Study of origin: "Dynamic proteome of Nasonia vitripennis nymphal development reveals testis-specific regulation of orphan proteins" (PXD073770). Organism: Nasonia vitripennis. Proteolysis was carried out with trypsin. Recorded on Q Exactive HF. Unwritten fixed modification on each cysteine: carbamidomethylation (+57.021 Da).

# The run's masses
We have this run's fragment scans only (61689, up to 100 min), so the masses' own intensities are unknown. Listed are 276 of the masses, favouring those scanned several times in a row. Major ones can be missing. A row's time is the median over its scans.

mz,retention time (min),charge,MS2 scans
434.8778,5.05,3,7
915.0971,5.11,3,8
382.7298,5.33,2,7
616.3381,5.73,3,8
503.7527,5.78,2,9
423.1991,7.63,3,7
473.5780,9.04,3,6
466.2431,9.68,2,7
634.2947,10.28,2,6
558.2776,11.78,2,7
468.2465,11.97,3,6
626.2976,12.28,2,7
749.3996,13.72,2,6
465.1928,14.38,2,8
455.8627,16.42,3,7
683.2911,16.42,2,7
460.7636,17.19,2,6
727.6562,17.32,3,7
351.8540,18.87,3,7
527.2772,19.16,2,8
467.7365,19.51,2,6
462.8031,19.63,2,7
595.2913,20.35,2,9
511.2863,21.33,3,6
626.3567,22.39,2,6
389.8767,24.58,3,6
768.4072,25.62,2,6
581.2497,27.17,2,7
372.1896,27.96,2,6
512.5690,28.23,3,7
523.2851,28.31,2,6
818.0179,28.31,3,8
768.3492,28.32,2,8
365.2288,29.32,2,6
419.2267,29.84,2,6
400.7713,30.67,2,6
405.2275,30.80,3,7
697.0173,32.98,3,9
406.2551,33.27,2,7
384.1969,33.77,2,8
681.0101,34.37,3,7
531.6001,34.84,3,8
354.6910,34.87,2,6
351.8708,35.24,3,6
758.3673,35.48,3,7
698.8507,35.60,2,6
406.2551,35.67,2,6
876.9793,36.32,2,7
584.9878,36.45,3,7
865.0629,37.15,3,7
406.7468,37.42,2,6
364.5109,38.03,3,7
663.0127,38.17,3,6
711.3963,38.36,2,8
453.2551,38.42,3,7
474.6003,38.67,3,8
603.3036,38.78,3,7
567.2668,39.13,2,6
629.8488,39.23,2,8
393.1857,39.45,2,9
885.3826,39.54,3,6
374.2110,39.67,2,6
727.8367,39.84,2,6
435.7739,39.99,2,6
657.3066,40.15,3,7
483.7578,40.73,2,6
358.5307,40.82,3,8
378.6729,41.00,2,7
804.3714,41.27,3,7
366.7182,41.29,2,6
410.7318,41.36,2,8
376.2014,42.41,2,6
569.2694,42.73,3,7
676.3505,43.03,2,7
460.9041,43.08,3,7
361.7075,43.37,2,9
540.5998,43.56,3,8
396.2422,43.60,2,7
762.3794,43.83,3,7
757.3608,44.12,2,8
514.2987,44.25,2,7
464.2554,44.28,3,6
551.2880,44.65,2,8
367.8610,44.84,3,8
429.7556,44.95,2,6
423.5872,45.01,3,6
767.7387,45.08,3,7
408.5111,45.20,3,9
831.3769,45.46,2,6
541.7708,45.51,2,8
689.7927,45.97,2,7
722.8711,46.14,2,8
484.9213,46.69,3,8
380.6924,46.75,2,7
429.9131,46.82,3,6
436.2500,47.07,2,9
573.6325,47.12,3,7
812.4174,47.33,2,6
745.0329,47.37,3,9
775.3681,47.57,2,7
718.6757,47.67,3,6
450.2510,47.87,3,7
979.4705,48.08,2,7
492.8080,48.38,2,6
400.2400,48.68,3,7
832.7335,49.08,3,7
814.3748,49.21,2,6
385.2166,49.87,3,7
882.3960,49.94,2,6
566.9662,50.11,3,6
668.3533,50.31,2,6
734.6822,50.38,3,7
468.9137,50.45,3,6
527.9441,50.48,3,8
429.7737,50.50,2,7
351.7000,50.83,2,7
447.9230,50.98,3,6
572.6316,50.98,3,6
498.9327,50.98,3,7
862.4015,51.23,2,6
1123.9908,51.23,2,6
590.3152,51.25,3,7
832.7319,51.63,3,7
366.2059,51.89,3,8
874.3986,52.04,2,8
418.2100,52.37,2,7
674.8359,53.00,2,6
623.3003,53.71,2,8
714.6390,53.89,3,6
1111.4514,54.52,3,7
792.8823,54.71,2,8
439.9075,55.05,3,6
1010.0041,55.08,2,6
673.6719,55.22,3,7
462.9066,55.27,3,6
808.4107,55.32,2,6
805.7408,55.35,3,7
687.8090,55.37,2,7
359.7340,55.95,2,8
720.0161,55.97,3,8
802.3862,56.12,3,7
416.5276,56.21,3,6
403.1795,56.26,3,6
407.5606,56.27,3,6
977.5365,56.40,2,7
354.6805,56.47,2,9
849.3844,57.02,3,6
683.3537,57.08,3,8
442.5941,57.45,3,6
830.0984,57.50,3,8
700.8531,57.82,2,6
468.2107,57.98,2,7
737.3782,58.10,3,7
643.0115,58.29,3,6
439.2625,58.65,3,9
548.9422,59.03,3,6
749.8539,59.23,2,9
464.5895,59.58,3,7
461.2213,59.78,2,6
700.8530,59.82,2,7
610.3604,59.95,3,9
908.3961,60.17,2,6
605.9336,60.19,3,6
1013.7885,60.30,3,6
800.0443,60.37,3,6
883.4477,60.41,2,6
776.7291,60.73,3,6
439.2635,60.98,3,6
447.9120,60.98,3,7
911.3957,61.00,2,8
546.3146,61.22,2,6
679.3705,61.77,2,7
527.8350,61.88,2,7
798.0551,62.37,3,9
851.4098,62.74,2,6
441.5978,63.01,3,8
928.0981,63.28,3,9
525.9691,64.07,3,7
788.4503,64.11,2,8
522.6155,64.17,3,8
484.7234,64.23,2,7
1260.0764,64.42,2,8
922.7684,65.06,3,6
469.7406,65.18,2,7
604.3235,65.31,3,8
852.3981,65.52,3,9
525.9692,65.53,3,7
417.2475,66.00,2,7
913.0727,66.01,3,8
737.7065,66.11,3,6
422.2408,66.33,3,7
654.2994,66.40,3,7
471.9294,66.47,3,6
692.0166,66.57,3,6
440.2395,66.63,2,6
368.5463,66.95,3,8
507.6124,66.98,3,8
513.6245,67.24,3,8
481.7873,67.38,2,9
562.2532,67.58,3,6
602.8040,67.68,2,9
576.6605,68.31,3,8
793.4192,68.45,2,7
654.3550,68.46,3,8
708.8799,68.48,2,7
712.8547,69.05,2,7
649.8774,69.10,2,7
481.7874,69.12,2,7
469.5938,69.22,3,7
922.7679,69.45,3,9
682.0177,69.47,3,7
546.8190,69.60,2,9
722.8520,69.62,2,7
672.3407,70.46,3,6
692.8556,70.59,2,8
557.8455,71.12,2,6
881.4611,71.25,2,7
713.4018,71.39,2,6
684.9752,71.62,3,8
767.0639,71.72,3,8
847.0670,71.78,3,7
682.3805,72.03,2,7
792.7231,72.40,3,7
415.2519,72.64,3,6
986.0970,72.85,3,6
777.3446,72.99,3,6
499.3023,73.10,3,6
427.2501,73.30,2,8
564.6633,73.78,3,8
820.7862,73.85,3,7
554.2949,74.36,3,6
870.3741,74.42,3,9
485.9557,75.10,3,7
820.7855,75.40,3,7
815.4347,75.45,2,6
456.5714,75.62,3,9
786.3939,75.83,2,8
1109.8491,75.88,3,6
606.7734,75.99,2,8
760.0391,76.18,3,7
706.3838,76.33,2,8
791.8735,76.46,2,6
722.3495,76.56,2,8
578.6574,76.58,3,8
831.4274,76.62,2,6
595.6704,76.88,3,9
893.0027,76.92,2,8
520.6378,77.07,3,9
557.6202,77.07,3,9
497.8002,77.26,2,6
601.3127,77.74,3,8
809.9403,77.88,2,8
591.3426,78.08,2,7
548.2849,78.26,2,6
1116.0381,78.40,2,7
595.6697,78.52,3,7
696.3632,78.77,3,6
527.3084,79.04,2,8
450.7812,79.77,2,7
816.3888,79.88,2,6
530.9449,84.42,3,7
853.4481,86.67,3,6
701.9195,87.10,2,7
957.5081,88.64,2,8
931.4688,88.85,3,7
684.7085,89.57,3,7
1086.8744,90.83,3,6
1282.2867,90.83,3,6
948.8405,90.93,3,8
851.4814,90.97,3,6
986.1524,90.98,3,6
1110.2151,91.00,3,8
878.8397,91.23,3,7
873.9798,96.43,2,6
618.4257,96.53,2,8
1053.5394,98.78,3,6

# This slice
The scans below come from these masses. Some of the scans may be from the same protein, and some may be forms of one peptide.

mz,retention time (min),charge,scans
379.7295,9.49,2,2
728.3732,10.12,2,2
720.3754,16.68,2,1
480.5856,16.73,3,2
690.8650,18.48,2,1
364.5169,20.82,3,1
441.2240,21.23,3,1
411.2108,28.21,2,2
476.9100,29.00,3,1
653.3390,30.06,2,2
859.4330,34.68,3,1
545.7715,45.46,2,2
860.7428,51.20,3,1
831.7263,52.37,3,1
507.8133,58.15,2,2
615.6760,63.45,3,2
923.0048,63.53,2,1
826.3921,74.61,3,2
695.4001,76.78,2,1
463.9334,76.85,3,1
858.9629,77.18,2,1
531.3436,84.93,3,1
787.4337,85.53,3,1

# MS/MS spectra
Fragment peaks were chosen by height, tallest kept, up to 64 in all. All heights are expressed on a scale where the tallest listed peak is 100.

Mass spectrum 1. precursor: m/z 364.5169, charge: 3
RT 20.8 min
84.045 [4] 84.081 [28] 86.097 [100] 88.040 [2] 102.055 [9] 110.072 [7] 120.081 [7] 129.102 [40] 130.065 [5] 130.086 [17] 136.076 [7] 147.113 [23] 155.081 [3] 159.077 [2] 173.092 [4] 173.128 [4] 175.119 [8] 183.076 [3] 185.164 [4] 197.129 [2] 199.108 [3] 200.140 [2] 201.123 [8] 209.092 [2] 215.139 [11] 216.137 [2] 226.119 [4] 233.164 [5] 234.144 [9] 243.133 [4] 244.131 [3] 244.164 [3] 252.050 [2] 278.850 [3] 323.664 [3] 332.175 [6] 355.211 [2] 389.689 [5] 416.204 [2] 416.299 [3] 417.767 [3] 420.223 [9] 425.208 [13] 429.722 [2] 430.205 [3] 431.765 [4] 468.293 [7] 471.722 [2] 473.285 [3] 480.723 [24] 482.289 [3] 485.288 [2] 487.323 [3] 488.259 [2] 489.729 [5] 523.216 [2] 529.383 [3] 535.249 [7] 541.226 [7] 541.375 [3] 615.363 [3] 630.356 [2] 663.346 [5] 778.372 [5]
Hits:
1. IEADKDWSK 0.99
Source protein: Trifunctional purine biosynthetic protein adenosine-3 (A0A7M7G3M4)
Peak assignments:
147.11  y1
234.14  y2
420.22  y3
535.25  y4
663.35  y5
332.18  y5++
778.37  y6
389.69  y6++
425.21  y7++
489.73  y8++
243.13  b2
129.10  y1-H2O
130.09  y1-NH3
323.66  y5-NH3++
416.20  y7-H2O++
480.72  y8-H2O++
215.14  a2
430.21  internal KDW
84.05  imm(E-H2O)
84.08  imm(K-NH3)
86.10  imm(L/I)
88.04  imm(D)
102.06  imm(E)

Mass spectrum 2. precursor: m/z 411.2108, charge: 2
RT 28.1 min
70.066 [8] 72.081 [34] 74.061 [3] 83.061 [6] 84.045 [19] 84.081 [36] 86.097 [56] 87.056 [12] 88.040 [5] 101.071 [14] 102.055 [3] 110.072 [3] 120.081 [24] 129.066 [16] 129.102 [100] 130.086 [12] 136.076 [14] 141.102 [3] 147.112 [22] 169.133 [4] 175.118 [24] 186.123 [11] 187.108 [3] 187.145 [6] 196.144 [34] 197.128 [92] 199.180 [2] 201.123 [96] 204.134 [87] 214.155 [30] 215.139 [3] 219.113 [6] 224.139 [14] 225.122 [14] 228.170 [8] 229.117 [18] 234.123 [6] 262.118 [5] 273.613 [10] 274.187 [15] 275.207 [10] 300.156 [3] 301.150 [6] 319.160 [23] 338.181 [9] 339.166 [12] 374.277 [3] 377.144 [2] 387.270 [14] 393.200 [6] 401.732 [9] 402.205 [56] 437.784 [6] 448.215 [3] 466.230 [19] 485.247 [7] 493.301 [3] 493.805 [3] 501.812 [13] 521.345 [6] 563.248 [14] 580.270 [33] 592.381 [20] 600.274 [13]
Hits:
1. QINFDGK 0.99
Source protein: Trifunctional purine biosynthetic protein adenosine-3 (A0A7M7G3M4)
Peak assignments:
147.11  y1
204.13  y2
319.16  y3
466.23  y4
580.27  y5
129.10  y1-H2O
130.09  y1-NH3
186.12  y2-H2O
187.11  y2-NH3
301.15  y3-H2O
448.22  y4-H2O
563.25  y5-NH3
224.14  b2-H2O
225.12  b2-NH3
338.18  b3-H2O
339.17  b3-NH3
485.25  b4-H2O
600.27  b5-H2O
101.07  a1
214.16  a2
402.21  precursor-H2O++
234.12  internal NF-CO
262.12  internal NF
377.14  internal NFD
84.05  imm(Q-NH3)
84.08  imm(K-NH3)
86.10  imm(L/I)
87.06  imm(N)
88.04  imm(D)
120.08  imm(F)

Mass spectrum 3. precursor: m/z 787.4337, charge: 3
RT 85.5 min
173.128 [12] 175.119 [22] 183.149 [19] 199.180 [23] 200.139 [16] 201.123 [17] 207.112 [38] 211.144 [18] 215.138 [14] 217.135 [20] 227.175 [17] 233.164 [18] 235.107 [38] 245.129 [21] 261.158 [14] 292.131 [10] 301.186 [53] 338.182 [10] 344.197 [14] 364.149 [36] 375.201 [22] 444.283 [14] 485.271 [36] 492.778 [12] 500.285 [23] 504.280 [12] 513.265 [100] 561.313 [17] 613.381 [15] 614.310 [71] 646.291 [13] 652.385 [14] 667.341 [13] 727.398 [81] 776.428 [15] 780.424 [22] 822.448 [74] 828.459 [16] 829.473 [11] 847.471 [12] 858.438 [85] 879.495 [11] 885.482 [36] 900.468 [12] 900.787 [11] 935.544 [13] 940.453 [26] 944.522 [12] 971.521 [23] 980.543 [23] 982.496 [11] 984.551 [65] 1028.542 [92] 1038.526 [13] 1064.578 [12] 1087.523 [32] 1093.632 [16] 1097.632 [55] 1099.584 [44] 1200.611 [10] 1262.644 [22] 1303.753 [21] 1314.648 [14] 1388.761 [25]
Hits:
1. KENIPFVGVLYAGLMITPDGPK as its M+1 isotope 0.99
Source protein: Trifunctional purine biosynthetic protein adenosine-3 (A0A7M7G3M4)
Peak assignments:
301.19  y3
513.27  y5
614.31  y6
727.40  y7
858.44  y8
971.52  y9
1028.54  y10
1099.58  y11
1262.64  y12
485.27  b4
828.46  b7
885.48  b8
984.55  b9
492.78  b9++
1097.63  b10
1388.76  b13
183.15  internal IP-CO
207.11  internal YA-CO
211.14  internal IP
215.14  internal IT
217.14  internal PF-CO
235.11  internal YA
245.13  internal PF
292.13  internal YAG
344.20  internal PFV
500.29  internal PFVGV

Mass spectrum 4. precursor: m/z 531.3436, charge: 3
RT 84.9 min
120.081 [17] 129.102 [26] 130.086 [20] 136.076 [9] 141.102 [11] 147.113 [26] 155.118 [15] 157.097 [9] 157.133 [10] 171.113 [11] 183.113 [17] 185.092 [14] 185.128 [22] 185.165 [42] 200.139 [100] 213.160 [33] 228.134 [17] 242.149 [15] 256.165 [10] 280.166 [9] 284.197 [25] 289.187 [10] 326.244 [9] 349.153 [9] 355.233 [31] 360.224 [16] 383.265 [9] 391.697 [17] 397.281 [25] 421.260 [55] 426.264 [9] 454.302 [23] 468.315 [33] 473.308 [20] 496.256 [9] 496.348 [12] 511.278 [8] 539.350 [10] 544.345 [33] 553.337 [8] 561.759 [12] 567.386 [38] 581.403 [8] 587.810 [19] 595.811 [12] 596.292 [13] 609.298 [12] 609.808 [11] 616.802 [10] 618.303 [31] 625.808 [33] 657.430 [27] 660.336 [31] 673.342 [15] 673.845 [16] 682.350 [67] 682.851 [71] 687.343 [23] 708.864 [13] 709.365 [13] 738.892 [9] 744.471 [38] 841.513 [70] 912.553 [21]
Hits:
1. VLIAVAIAPSLALAAAK 0.99
Source protein: Trifunctional purine biosynthetic protein adenosine-3 (A0A7M7G3M4)
Peak assignments:
147.11  y1
289.19  y3
360.22  y4
473.31  y5
544.35  y6
657.43  y7
841.51  y9
421.26  y9++
912.55  y10
213.16  b2
326.24  b3
397.28  b4
496.35  b5
567.39  b6
129.10  y1-H2O
130.09  y1-NH3
200.14  y2-H2O
185.17  a2
242.15  internal AVA
256.17  internal AIA
284.20  internal IAV
355.23  internal IAVA
553.34  internal PSLALA

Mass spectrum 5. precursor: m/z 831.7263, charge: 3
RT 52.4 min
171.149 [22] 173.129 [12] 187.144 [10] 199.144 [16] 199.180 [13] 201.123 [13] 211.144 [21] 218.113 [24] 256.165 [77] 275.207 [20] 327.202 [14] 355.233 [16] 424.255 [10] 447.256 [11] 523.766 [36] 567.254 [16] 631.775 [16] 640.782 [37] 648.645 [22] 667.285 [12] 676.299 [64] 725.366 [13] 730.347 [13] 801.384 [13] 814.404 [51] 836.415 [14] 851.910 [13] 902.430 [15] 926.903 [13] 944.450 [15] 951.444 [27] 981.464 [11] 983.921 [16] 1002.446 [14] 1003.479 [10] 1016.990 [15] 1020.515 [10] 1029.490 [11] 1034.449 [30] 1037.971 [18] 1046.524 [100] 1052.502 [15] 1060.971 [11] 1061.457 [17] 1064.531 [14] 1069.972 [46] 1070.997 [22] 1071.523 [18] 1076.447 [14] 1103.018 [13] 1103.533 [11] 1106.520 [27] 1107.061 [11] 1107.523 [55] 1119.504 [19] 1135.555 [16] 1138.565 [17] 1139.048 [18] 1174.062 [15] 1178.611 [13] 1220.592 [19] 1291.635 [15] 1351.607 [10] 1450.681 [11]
Hits:
1. GVVVATNNDEACQAIDEM(ox)LGDKK 0.99
Source protein: Trifunctional purine biosynthetic protein adenosine-3 (A0A7M7G3M4)
Peak assignments:
275.21  y2
447.26  y4
836.42  y7
951.44  y8
1064.53  y9
1135.56  y10
926.90  y16++
983.92  y17++
1034.45  y18++
1069.97  y19++
1119.50  y20++
256.17  b3
355.23  b4
1046.52  y9-H2O
523.77  y9-H2O++
1002.45  y18-CH4SO++
1037.97  y19-CH4SO++
1060.97  y19-H2O++
1061.46  y19-NH3++
981.46  b10-H2O
1052.50  b11-H2O

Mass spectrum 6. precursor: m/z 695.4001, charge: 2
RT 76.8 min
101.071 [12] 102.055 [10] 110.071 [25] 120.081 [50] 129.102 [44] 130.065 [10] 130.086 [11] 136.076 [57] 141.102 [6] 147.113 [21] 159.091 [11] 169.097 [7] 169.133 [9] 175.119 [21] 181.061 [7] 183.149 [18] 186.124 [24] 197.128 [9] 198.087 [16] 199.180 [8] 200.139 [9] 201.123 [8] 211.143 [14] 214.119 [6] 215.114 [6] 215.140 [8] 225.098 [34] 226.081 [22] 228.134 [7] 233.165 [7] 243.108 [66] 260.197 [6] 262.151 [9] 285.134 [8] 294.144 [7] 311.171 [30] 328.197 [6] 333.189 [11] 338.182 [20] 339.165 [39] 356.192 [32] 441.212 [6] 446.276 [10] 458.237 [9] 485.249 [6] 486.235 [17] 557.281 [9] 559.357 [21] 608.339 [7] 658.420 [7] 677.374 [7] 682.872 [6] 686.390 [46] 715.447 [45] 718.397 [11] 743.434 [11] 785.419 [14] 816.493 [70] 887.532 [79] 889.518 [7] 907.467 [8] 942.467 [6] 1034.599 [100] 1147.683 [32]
Hits:
1. QNIFATGVILASR 0.90
Source protein: Trifunctional purine biosynthetic protein adenosine-3 (A0A7M7G3M4)
Peak assignments:
175.12  y1
262.15  y2
333.19  y3
446.28  y4
559.36  y5
658.42  y6
715.45  y7
816.49  y8
887.53  y9
1034.60  y10
1147.68  y11
243.11  b2
356.19  b3
225.10  b2-H2O
226.08  b2-NH3
338.18  b3-H2O
339.17  b3-NH3
485.25  b4-H2O
486.24  b4-NH3
101.07  a1
215.11  a2
328.20  a3
686.39  precursor-H2O++
200.14  internal NI-CO
228.13  internal NI
120.08  imm(F)

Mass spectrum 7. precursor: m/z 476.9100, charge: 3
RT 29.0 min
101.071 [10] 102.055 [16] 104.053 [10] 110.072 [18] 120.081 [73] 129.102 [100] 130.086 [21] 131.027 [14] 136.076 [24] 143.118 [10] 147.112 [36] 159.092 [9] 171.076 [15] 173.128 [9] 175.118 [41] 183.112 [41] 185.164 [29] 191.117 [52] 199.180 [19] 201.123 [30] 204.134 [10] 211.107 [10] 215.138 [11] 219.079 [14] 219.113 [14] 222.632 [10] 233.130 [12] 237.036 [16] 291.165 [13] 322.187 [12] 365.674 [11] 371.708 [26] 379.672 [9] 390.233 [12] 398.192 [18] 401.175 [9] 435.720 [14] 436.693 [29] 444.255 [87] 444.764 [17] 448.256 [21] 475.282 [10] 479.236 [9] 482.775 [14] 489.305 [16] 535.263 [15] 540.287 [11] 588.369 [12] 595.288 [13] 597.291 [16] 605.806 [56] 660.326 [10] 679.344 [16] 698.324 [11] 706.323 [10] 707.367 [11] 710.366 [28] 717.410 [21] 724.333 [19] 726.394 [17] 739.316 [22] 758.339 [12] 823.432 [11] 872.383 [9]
Hits:
1. AFMDRHNIPTAR 0.99
Source protein: Trifunctional purine biosynthetic protein adenosine-3 (A0A7M7G3M4)
Peak assignments:
175.12  y1
444.26  y4
222.63  y4++
482.78  y8++
540.29  y9++
605.81  y10++
679.34  y11++
219.11  b2
758.34  b6
379.67  b6++
872.38  b7
436.69  b7++
597.29  y10-NH3++
191.12  a2
104.05  imm(M)
110.07  imm(H)
120.08  imm(F)

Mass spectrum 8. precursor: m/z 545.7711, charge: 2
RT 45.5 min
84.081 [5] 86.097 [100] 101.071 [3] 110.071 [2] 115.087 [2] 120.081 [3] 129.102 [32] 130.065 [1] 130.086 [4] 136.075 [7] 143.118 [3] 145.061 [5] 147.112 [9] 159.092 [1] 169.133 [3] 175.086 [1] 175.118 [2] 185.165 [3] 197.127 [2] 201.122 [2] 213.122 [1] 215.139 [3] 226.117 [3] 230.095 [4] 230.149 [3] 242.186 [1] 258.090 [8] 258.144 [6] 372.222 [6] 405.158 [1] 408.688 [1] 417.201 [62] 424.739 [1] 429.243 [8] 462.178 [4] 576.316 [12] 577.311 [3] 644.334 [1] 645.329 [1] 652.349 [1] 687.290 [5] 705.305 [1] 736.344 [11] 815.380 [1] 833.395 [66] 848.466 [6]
Hits:
1. SGIPCFGPQK 0.99
Source protein: Trifunctional purine biosynthetic protein adenosine-3 (A0A7M7G3M4)
Peak assignments:
147.11  y1
372.22  y3
429.24  y4
576.32  y5
736.34  y6
833.40  y7
417.20  y7++
145.06  b2
258.14  b3
129.10  y1-H2O
130.09  y1-NH3
408.69  y7-NH3++
230.15  a3
226.12  internal PQ
230.10  internal PC-CO
258.09  internal PC
405.16  internal PCF
462.18  internal PCFG
687.29  internal PCFGPQ
84.08  imm(K-NH3)
86.10  imm(L/I)
101.07  imm(Q)
120.08  imm(F)

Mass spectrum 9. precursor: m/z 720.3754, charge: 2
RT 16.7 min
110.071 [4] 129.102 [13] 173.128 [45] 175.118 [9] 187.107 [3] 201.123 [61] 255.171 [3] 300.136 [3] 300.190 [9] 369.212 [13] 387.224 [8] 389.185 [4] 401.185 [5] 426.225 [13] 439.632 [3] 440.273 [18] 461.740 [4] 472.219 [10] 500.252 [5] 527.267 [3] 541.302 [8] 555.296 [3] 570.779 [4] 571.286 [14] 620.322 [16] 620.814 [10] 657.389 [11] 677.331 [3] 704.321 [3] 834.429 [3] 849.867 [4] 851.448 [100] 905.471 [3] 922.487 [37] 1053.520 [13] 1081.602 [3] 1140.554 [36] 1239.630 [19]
Hits:
1. TVVSMAPAQDHKR 0.99
Source protein: Trifunctional purine biosynthetic protein adenosine-3 (A0A7M7G3M4)
Peak assignments:
175.12  y1
440.27  y3
555.30  y4
851.45  y7
426.23  y7++
922.49  y8
461.74  y8++
1053.52  y9
527.27  y9++
1140.55  y10
570.78  y10++
1239.63  y11
620.32  y11++
201.12  b2
300.19  b3
387.22  b4
834.43  y7-NH3
905.47  y8-NH3
369.21  b4-H2O
500.25  b5-H2O
571.29  b6-H2O
173.13  a2
187.11  internal VS
300.14  internal MAP
389.19  internal VSMA
677.33  internal PAQDHK
110.07  imm(H)

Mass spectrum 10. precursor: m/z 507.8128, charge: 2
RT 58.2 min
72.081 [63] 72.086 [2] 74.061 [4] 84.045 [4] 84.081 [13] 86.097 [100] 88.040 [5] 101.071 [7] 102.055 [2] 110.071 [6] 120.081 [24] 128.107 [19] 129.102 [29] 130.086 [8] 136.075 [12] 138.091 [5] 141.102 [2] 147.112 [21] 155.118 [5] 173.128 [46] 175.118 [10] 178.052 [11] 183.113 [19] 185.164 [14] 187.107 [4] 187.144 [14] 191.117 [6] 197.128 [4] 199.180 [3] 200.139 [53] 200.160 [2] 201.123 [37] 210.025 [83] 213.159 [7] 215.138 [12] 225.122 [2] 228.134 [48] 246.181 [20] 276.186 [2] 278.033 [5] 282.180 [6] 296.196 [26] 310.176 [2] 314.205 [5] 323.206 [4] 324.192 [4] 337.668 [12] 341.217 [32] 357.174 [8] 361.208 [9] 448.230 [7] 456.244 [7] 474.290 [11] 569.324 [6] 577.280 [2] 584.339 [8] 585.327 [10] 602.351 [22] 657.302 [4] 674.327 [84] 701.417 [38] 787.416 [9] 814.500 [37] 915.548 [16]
Hits:
1. VTLVQLDVK 0.99
Source protein: Trifunctional purine biosynthetic protein adenosine-3 (A0A7M7G3M4)
Peak assignments:
147.11  y1
246.18  y2
361.21  y3
474.29  y4
602.35  y5
701.42  y6
814.50  y7
915.55  y8
201.12  b2
314.21  b3
129.10  y1-H2O
130.09  y1-NH3
584.34  y5-H2O
585.33  y5-NH3
183.11  b2-H2O
296.20  b3-H2O
173.13  a2
185.16  internal LV-CO
187.14  internal TL-CO
197.13  internal TL-H2O
200.14  internal VQ-CO
213.16  internal LV
215.14  internal TL
228.13  internal VQ
341.22  internal LVQ
357.17  internal QLD
456.24  internal VQLD
72.08  imm(V)
74.06  imm(T)
84.05  imm(Q-NH3)
84.08  imm(K-NH3)
86.10  imm(L/I)
88.04  imm(D)
101.07  imm(Q)

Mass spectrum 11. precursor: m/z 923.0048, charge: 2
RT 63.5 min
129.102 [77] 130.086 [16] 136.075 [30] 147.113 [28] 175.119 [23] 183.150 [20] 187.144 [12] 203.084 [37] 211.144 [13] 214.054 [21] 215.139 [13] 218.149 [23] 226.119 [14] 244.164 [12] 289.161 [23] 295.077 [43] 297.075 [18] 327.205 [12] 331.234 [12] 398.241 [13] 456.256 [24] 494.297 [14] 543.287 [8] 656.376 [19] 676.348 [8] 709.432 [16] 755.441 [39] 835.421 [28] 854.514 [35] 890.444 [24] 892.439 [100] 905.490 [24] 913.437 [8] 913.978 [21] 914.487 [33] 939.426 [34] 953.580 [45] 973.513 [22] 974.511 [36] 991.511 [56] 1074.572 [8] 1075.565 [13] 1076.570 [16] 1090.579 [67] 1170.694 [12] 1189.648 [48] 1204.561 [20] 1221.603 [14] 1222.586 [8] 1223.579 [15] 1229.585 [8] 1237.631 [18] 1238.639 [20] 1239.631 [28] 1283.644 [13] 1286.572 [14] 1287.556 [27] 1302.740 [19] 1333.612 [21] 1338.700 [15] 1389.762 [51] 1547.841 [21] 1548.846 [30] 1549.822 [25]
Hits:
1. KNNVSLVVVGPEDYLAK 0.90
Source protein: Trifunctional purine biosynthetic protein adenosine-3 (A0A7M7G3M4)
Peak assignments:
147.11  y1
218.15  y2
331.23  y3
494.30  y4
835.42  y7
892.44  y8
991.51  y9
1090.58  y10
1189.65  y11
1302.74  y12
1389.76  y13
456.26  b4
543.29  b5
656.38  b6
755.44  b7
854.51  b8
953.58  b9
129.10  y1-H2O
130.09  y1-NH3
226.12  b2-NH3
914.49  precursor-NH3++
136.08  imm(Y)

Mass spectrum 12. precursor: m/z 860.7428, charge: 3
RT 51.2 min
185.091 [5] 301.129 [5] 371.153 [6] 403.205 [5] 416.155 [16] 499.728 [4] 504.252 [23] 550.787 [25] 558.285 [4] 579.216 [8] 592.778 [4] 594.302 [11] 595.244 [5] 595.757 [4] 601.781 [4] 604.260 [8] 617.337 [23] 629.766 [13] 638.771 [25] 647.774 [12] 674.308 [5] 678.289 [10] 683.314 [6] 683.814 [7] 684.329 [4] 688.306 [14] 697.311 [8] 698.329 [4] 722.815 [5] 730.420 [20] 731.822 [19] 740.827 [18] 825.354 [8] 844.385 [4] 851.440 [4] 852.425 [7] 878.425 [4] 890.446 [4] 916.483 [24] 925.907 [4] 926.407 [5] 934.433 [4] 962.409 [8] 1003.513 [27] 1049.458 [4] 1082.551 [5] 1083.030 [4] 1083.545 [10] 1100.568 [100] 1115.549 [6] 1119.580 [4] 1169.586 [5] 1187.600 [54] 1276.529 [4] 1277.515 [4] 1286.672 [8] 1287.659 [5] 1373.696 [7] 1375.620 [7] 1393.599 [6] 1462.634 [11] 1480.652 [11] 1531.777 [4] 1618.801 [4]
Hits:
1. YDHYVFHSGTSVSPSGELLTNGGR 0.99
Source protein: Trifunctional purine biosynthetic protein adenosine-3 (A0A7M7G3M4)
Peak assignments:
403.21  y4
504.25  y5
617.34  y6
730.42  y7
916.48  y9
1003.51  y10
1100.57  y11
550.79  y11++
1187.60  y12
594.30  y12++
1286.67  y13
1373.70  y14
1531.78  y16
1618.80  y17
878.43  y18++
1083.03  y21++
416.16  b3
579.22  b4
678.29  b5
825.35  b6
962.41  b7
1049.46  b8
604.26  b10++
647.77  b11++
1393.60  b12
697.31  b12++
1480.65  b13
740.83  b13++
925.91  b17++
1082.55  y11-H2O
1083.55  y11-NH3
1169.59  y12-H2O
1276.53  b11-H2O
638.77  b11-H2O++
1375.62  b12-H2O
688.31  b12-H2O++
1462.63  b13-H2O
731.82  b13-H2O++
185.09  internal SP
301.13  internal HY
371.15  internal PSGE
926.41  b17++ iso1

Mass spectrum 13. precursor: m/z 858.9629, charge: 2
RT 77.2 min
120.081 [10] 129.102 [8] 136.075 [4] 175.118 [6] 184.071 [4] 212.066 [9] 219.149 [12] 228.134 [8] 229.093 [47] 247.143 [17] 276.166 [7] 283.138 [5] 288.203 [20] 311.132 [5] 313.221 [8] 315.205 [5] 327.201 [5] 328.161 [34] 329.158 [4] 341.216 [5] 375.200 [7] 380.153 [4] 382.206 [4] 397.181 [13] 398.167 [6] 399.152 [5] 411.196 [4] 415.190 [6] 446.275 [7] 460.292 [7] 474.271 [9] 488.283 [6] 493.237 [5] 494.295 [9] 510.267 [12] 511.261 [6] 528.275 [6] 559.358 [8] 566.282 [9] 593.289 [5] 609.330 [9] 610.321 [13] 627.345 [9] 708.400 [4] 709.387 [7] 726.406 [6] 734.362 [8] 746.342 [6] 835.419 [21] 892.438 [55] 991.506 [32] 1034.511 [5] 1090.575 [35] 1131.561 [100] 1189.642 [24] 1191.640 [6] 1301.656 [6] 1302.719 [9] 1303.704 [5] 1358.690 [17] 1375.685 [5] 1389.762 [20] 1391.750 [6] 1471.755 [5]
Compared with scan 11, this peptide measures about 128.08 Da lighter. Recurring here: scan 11's y4, y7, y8, y9, y10, y11, y12 and y13. Shifted by that mass: scan 11's b7 to 627.35 (b6 here).
Hits:
1. NNVSLVVVGPEDYLAK 0.99
Source protein: Trifunctional purine biosynthetic protein adenosine-3 (A0A7M7G3M4)
Peak assignments:
494.30  y4
609.33  y5
835.42  y7
892.44  y8
991.51  y9
1090.58  y10
1189.64  y11
1302.72  y12
1389.76  y13
229.09  b2
328.16  b3
415.19  b4
528.28  b5
627.35  b6
726.41  b7
129.10  y1-H2O
313.22  y3-H2O
212.07  b2-NH3
311.13  b3-NH3
397.18  b4-H2O
398.17  b4-NH3
510.27  b5-H2O
610.32  b6-NH3
708.40  b7-H2O
709.39  b7-NH3
399.15  internal GPED
136.08  imm(Y)
Apparently also in the isolation window: VFLGGLPSNVTETDLR [z=2] - y1 175.12, b2 247.14, y2 288.20, b5 474.27, y6 734.36, y9 1034.51, y10 1131.56, y13 1358.69

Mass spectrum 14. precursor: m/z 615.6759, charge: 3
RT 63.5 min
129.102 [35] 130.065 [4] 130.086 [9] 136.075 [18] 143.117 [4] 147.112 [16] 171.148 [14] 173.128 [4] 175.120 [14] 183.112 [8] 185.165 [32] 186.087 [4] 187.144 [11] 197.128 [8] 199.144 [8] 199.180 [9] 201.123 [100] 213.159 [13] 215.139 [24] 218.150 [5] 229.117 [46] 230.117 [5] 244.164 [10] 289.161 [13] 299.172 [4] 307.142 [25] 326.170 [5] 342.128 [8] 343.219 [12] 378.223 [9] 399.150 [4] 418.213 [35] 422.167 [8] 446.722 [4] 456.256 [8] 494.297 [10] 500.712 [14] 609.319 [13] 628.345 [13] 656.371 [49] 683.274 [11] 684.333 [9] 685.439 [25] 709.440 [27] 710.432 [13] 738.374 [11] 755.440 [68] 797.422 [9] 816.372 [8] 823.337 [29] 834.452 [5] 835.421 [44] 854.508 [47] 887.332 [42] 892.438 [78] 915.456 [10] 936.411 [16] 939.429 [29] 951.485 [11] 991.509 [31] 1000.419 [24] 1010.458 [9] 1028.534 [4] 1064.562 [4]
The same neutral mass as scan 11, at another charge and at about the same time. Recurring here: scan 11's b7, b8, y1, y2, y4, y7, y8 and y9.
Hits:
1. KNNVSLVVVGPEDYLAK 0.99
Source protein: Trifunctional purine biosynthetic protein adenosine-3 (A0A7M7G3M4)
Peak assignments:
147.11  y1
218.15  y2
494.30  y4
609.32  y5
835.42  y7
418.21  y7++
892.44  y8
446.72  y8++
991.51  y9
456.26  b4
656.37  b6
755.44  b7
378.22  b7++
854.51  b8
129.10  y1-H2O
130.09  y1-NH3
201.12  y2-NH3
171.15  internal VV-CO
185.17  internal LV-CO
199.14  internal VV
213.16  internal LV
342.13  internal PED
399.15  internal GPED
136.08  imm(Y)

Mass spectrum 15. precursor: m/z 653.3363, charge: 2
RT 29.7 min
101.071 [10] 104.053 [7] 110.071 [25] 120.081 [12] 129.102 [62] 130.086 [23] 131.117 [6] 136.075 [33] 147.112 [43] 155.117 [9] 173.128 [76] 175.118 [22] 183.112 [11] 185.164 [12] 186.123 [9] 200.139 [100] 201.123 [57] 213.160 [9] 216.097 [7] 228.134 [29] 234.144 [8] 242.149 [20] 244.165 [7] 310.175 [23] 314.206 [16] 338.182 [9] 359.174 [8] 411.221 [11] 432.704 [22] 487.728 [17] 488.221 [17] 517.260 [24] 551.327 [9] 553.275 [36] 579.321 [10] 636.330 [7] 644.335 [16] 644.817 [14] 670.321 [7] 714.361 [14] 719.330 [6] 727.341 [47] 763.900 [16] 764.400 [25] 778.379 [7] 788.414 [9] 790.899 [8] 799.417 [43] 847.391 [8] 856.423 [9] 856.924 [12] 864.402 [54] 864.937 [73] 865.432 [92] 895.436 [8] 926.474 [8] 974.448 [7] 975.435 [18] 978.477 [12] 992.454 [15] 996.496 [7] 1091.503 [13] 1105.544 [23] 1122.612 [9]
Hits:
1. SILQHGQMTYK 0.99
Source protein: Trifunctional purine biosynthetic protein adenosine-3 (A0A7M7G3M4)
Peak assignments:
147.11  y1
310.18  y2
411.22  y3
670.32  y5
727.34  y6
864.40  y7
432.70  y7++
992.45  y8
1105.54  y9
553.28  y9++
201.12  b2
314.21  b3
579.32  b5
764.40  b7
895.44  b8
996.50  b9
129.10  y1-H2O
130.09  y1-NH3
974.45  y8-H2O
975.44  y8-NH3
487.73  y8-H2O++
488.22  y8-NH3++
183.11  b2-H2O
978.48  b9-H2O
173.13  a2
551.33  a5
644.82  precursor-NH3++
242.15  internal LQ
101.07  imm(Q)
104.05  imm(M)
110.07  imm(H)
136.08  imm(Y)

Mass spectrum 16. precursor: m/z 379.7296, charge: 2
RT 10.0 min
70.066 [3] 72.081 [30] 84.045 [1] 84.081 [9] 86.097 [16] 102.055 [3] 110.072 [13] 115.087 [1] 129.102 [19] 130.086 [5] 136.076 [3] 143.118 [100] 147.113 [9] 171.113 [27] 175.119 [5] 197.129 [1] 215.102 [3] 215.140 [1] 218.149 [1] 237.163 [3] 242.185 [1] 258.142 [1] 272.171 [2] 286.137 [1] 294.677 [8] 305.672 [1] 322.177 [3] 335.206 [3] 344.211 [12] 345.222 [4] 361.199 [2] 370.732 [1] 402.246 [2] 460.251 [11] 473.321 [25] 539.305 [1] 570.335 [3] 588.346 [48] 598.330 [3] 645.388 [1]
Hits:
1. AVDGLRK 0.95
Source protein: Trifunctional purine biosynthetic protein adenosine-3 (A0A7M7G3M4)
Peak assignments:
147.11  y1
473.32  y4
237.16  y4++
588.35  y5
294.68  y5++
344.21  y6++
171.11  b2
286.14  b3
129.10  y1-H2O
130.09  y1-NH3
570.34  y5-H2O
335.21  y6-H2O++
143.12  a2
258.14  a3
215.10  internal VD
72.08  imm(V)
84.08  imm(K-NH3)
86.10  imm(L/I)

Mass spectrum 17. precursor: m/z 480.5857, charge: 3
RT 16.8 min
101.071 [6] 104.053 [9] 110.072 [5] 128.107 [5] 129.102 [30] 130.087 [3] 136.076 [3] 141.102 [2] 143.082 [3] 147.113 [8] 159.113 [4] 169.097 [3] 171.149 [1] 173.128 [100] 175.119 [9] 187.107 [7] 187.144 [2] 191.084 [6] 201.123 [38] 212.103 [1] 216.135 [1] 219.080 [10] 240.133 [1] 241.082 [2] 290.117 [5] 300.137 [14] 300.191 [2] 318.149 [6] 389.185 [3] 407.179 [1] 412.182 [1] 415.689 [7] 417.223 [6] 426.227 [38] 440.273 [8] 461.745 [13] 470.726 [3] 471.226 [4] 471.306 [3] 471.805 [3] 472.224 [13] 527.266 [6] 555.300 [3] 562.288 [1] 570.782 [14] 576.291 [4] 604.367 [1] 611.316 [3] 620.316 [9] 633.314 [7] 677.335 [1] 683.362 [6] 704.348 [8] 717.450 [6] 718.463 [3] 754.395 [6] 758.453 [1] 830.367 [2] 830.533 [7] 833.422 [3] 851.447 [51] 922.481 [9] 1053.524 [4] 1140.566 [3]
The same neutral mass as scan 9, at another charge and at about the same time. Shared peaks include scan 9's y7++, y8, y8++, y9, y9++, y10, y10++ and y11++.
Hits:
1. TVVSMAPAQDHKR 0.99
Source protein: Trifunctional purine biosynthetic protein adenosine-3 (A0A7M7G3M4)
Peak assignments:
175.12  y1
440.27  y3
555.30  y4
683.36  y5
754.40  y6
851.45  y7
426.23  y7++
922.48  y8
461.75  y8++
1053.52  y9
527.27  y9++
1140.57  y10
570.78  y10++
620.32  y11++
201.12  b2
300.19  b3
633.31  b12++
417.22  y7-H2O++
611.32  y11-H2O++
173.13  a2
141.10  internal AP-CO
159.11  internal VS-CO
169.10  internal AP
187.11  internal VS
191.08  internal SM-CO
219.08  internal SM
240.13  internal APA
290.12  internal SMA
300.14  internal MAP
318.15  internal VSM
389.19  internal VSMA
412.18  internal PAQD
677.34  internal PAQDHK
101.07  imm(Q)
104.05  imm(M)
110.07  imm(H)

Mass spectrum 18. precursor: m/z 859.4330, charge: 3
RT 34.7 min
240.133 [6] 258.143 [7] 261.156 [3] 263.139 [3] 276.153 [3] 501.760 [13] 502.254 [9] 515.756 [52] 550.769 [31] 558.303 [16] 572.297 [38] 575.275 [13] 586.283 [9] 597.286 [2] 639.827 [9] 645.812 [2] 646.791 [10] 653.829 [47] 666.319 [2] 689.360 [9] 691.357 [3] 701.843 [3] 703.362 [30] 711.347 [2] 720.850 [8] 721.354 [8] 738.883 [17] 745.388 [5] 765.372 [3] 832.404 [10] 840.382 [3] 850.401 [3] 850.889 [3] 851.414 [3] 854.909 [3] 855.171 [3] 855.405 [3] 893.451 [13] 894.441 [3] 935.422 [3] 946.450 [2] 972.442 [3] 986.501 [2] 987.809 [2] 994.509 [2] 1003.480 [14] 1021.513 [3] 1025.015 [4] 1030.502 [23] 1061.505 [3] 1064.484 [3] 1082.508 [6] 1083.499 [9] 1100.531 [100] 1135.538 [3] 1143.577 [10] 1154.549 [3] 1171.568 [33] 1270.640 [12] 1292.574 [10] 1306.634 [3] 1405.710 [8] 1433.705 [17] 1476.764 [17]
Hits:
1. LAQSEHVQHIYVAPGNSGIGQENK 0.99
Source protein: Trifunctional purine biosynthetic protein adenosine-3 (A0A7M7G3M4)
Peak assignments:
261.16  y2
575.28  y5
745.39  y7
832.40  y8
946.45  y9
1003.48  y10
502.25  y10++
1100.53  y11
550.77  y11++
1171.57  y12
586.28  y12++
1270.64  y13
1433.71  y14
666.32  b6
893.45  b8
1030.50  b9
515.76  b9++
1143.58  b10
572.30  b10++
1306.63  b11
653.83  b11++
1405.71  b12
703.36  b12++
1476.76  b13
738.88  b13++
1082.51  y11-H2O
1083.50  y11-NH3
1154.55  y12-NH3
765.37  y15-NH3++
1021.51  b20-NH3++
240.13  internal SGI-H2O
258.14  internal SGI
263.14  internal YV

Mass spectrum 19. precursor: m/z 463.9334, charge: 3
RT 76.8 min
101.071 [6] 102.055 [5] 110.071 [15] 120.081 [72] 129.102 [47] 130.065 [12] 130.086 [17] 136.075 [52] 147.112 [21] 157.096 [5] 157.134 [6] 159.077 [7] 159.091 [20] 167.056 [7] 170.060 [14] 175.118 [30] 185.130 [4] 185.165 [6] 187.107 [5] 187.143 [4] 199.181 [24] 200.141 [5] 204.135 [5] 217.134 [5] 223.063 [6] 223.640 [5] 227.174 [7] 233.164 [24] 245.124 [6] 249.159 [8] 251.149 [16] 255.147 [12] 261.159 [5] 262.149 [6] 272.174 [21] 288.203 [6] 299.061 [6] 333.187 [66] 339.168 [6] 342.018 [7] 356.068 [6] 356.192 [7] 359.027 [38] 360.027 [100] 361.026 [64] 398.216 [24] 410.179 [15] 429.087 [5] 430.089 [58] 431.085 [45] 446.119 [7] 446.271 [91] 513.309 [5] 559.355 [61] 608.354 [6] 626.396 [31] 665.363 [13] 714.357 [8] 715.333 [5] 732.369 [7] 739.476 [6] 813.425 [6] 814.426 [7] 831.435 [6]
Same neutral mass as scan 6, at another charge and at about the same time. The peaks in common include that scan's b3, y1, y2, y3, y4 and y5.
Hits:
1. QNIFATGVILASR 0.99
Source protein: Trifunctional purine biosynthetic protein adenosine-3 (A0A7M7G3M4)
Peak assignments:
175.12  y1
262.15  y2
333.19  y3
446.27  y4
223.64  y4++
559.36  y5
356.19  b3
732.37  b7
831.44  b8
245.12  y2-NH3
339.17  b3-NH3
714.36  b7-H2O
715.33  b7-NH3
813.43  b8-H2O
101.07  a1
120.08  imm(F)

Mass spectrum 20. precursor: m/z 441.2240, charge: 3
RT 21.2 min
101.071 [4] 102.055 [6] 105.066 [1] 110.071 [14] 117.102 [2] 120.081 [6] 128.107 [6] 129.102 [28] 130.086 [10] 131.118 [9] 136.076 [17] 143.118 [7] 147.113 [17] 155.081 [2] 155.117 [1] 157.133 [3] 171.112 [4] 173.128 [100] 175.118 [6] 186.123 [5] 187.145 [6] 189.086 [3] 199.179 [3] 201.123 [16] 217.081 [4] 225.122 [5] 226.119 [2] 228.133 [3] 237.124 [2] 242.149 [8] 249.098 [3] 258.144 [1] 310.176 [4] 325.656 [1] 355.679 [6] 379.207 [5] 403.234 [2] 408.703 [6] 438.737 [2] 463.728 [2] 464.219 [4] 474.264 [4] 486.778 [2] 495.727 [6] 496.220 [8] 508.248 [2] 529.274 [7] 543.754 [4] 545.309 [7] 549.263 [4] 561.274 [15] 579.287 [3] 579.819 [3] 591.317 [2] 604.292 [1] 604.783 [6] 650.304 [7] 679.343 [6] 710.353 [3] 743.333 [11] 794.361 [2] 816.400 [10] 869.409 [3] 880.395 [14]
Against scan 15, the neutral mass is about 15.99 Da heavier. Recurring here: scan 15's b2, y1 and y2. Shifted by that mass, divided by the ion's charge: that scan's y6 to 743.33, y7 to 880.40, y9++ to 561.27.
Hits:
1. SILQHGQM(ox)TYK 0.99
Source protein: Trifunctional purine biosynthetic protein adenosine-3 (A0A7M7G3M4)
Peak assignments:
147.11  y1
310.18  y2
743.33  y6
880.40  y7
561.27  y9++
201.12  b2
129.10  y1-H2O
130.09  y1-NH3
679.34  y6-CH4SO
816.40  y7-CH4SO
495.73  y8-H2O++
496.22  y8-NH3++
529.27  y9-CH4SO++
173.13  a2
242.15  internal LQ
379.21  internal LQH
101.07  imm(Q)
110.07  imm(H)
136.08  imm(Y)

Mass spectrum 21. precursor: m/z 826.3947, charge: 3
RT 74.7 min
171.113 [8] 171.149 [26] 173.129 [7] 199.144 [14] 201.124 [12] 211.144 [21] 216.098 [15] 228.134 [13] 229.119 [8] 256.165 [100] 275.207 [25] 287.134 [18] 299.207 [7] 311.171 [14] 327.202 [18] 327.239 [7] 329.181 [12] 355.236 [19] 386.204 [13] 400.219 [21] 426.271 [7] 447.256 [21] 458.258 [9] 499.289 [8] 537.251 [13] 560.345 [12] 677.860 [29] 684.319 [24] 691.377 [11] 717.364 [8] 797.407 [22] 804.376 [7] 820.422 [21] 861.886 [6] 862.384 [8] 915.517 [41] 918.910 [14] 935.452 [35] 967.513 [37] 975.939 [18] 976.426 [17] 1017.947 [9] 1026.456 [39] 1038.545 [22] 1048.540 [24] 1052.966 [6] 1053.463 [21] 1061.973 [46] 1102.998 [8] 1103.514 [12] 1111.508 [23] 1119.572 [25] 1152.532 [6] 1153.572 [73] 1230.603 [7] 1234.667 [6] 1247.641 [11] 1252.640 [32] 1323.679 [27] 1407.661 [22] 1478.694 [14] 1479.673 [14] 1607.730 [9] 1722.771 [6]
Relative to scan 5, this peptide measures about 15.99 Da lighter. Shared peaks include that scan's b3, b4, y2 and y4. Shifted by that mass, divided by the ion's charge: that scan's y7 to 820.42, y8 to 935.45, y9 to 1048.54, y10 to 1119.57, y16++ to 918.91.
Hits:
1. GVVVATNNDEACQAIDEMLGDKK 0.99
Source protein: Trifunctional purine biosynthetic protein adenosine-3 (A0A7M7G3M4)
Peak assignments:
275.21  y2
447.26  y4
560.35  y5
691.38  y6
820.42  y7
935.45  y8
1048.54  y9
1119.57  y10
1247.64  y11
1407.66  y12
1478.69  y13
1607.73  y14
804.38  y14++
1722.77  y15
861.89  y15++
918.91  y16++
975.94  y17++
1026.46  y18++
1061.97  y19++
1111.51  y20++
256.17  b3
355.24  b4
426.27  b5
1230.60  y11-NH3
1017.95  y18-NH3++
1052.97  y19-H2O++
1053.46  y19-NH3++
1103.00  y20-NH3++
1152.53  y21-NH3++
327.24  a4
171.11  internal VA
171.15  internal VV-CO
199.14  internal VV
216.10  internal TN
229.12  internal ID
287.13  internal ATN
386.20  internal VATN
862.38  y15++ iso1
Apparently also in the isolation window: ISQAVDAGIIFSTDSK [z=2] - b2 201.12, b3 329.18, b4 400.22, b5 499.29, y5 537.25, y6 684.32, y7 797.41, y9 967.51, y10 1038.55, y11 1153.57, y12 1252.64, y13 1323.68

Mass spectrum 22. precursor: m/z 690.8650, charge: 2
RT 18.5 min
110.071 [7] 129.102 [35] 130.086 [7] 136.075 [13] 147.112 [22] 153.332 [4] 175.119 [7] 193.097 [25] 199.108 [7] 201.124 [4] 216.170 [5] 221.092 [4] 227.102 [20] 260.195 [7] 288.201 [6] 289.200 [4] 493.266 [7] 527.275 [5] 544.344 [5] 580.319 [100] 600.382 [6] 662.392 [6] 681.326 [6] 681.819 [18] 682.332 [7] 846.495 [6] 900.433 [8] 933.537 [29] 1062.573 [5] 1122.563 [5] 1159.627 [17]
Hits:
1. GYPESSSKGQVIK as its M+1 isotope 0.99
Source protein: Trifunctional purine biosynthetic protein adenosine-3 (A0A7M7G3M4)
Peak assignments:
147.11  y1
260.20  y2
544.34  y5
846.50  y8
933.54  y9
1062.57  y10
1159.63  y11
580.32  y11++
221.09  b2
129.10  y1-H2O
130.09  y1-NH3
193.10  a2
199.11  internal PE-CO
227.10  internal PE
136.08  imm(Y)

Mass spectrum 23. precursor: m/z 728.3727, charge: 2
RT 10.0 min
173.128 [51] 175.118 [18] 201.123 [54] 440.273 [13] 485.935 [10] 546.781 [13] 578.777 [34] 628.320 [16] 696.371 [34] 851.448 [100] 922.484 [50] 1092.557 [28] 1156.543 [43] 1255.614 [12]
Against scan 9, the neutral mass is about 15.99 Da heavier. Recurring here: that scan's b2, y1, y3, y7 and y8. Shifted by that mass, divided by the ion's charge: that scan's y10 to 1156.54, y10++ to 578.78, y11 to 1255.61, y11++ to 628.32.
Hits:
1. TVVSM(ox)APAQDHKR 0.99
Source protein: Trifunctional purine biosynthetic protein adenosine-3 (A0A7M7G3M4)
Peak assignments:
175.12  y1
440.27  y3
851.45  y7
922.48  y8
1156.54  y10
578.78  y10++
1255.61  y11
628.32  y11++
201.12  b2
1092.56  y10-CH4SO
546.78  y10-CH4SO++
173.13  a2
696.37  precursor-CH4SO++

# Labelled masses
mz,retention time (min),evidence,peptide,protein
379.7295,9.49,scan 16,AVDGLRK,Trifunctional purine biosynthetic protein adenosine-3 (A0A7M7G3M4)
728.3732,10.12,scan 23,TVVSM(ox)APAQDHKR,Trifunctional purine biosynthetic protein adenosine-3 (A0A7M7G3M4)
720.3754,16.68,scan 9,TVVSMAPAQDHKR,Trifunctional purine biosynthetic protein adenosine-3 (A0A7M7G3M4)
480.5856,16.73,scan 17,TVVSMAPAQDHKR,Trifunctional purine biosynthetic protein adenosine-3 (A0A7M7G3M4)
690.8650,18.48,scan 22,GYPESSSKGQVIK as its M+1 isotope,Trifunctional purine biosynthetic protein adenosine-3 (A0A7M7G3M4)
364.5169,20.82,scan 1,IEADKDWSK,Trifunctional purine biosynthetic protein adenosine-3 (A0A7M7G3M4)
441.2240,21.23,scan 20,SILQHGQM(ox)TYK,Trifunctional purine biosynthetic protein adenosine-3 (A0A7M7G3M4)
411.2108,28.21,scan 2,QINFDGK,Trifunctional purine biosynthetic protein adenosine-3 (A0A7M7G3M4)
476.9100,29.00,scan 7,AFMDRHNIPTAR,Trifunctional purine biosynthetic protein adenosine-3 (A0A7M7G3M4)
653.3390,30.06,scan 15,SILQHGQMTYK,Trifunctional purine biosynthetic protein adenosine-3 (A0A7M7G3M4)
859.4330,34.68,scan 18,LAQSEHVQHIYVAPGNSGIGQENK,Trifunctional purine biosynthetic protein adenosine-3 (A0A7M7G3M4)
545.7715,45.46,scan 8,SGIPCFGPQK,Trifunctional purine biosynthetic protein adenosine-3 (A0A7M7G3M4)
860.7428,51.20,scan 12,YDHYVFHSGTSVSPSGELLTNGGR,Trifunctional purine biosynthetic protein adenosine-3 (A0A7M7G3M4)
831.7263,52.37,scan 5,GVVVATNNDEACQAIDEM(ox)LGDKK,Trifunctional purine biosynthetic protein adenosine-3 (A0A7M7G3M4)
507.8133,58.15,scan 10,VTLVQLDVK,Trifunctional purine biosynthetic protein adenosine-3 (A0A7M7G3M4)
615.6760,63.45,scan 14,KNNVSLVVVGPEDYLAK,Trifunctional purine biosynthetic protein adenosine-3 (A0A7M7G3M4)
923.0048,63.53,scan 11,KNNVSLVVVGPEDYLAK,Trifunctional purine biosynthetic protein adenosine-3 (A0A7M7G3M4)
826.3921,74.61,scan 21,GVVVATNNDEACQAIDEMLGDKK,Trifunctional purine biosynthetic protein adenosine-3 (A0A7M7G3M4)
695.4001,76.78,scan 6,QNIFATGVILASR,Trifunctional purine biosynthetic protein adenosine-3 (A0A7M7G3M4)
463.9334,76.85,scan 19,QNIFATGVILASR,Trifunctional purine biosynthetic protein adenosine-3 (A0A7M7G3M4)
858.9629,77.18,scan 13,NNVSLVVVGPEDYLAK,Trifunctional purine biosynthetic protein adenosine-3 (A0A7M7G3M4)
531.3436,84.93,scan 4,VLIAVAIAPSLALAAAK,Trifunctional purine biosynthetic protein adenosine-3 (A0A7M7G3M4)
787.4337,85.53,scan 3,KENIPFVGVLYAGLMITPDGPK as its M+1 isotope,Trifunctional purine biosynthetic protein adenosine-3 (A0A7M7G3M4)

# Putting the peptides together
- Scans 1, 2, 3, 4, 5, 6, 7, 8, 9, 10, 11, 12, 13, 14, 15, 16, 17, 18, 19, 20, 21, 22 and 23: 17 peptides of Trifunctional purine biosynthetic protein adenosine-3 (A0A7M7G3M4). These scans cover residues 23-55, 66-82, 91-100, 105-125, 159-181, 210-222, 260-287, 332-357, 366-406, 413-419 and 433-443 of its 1010 residues.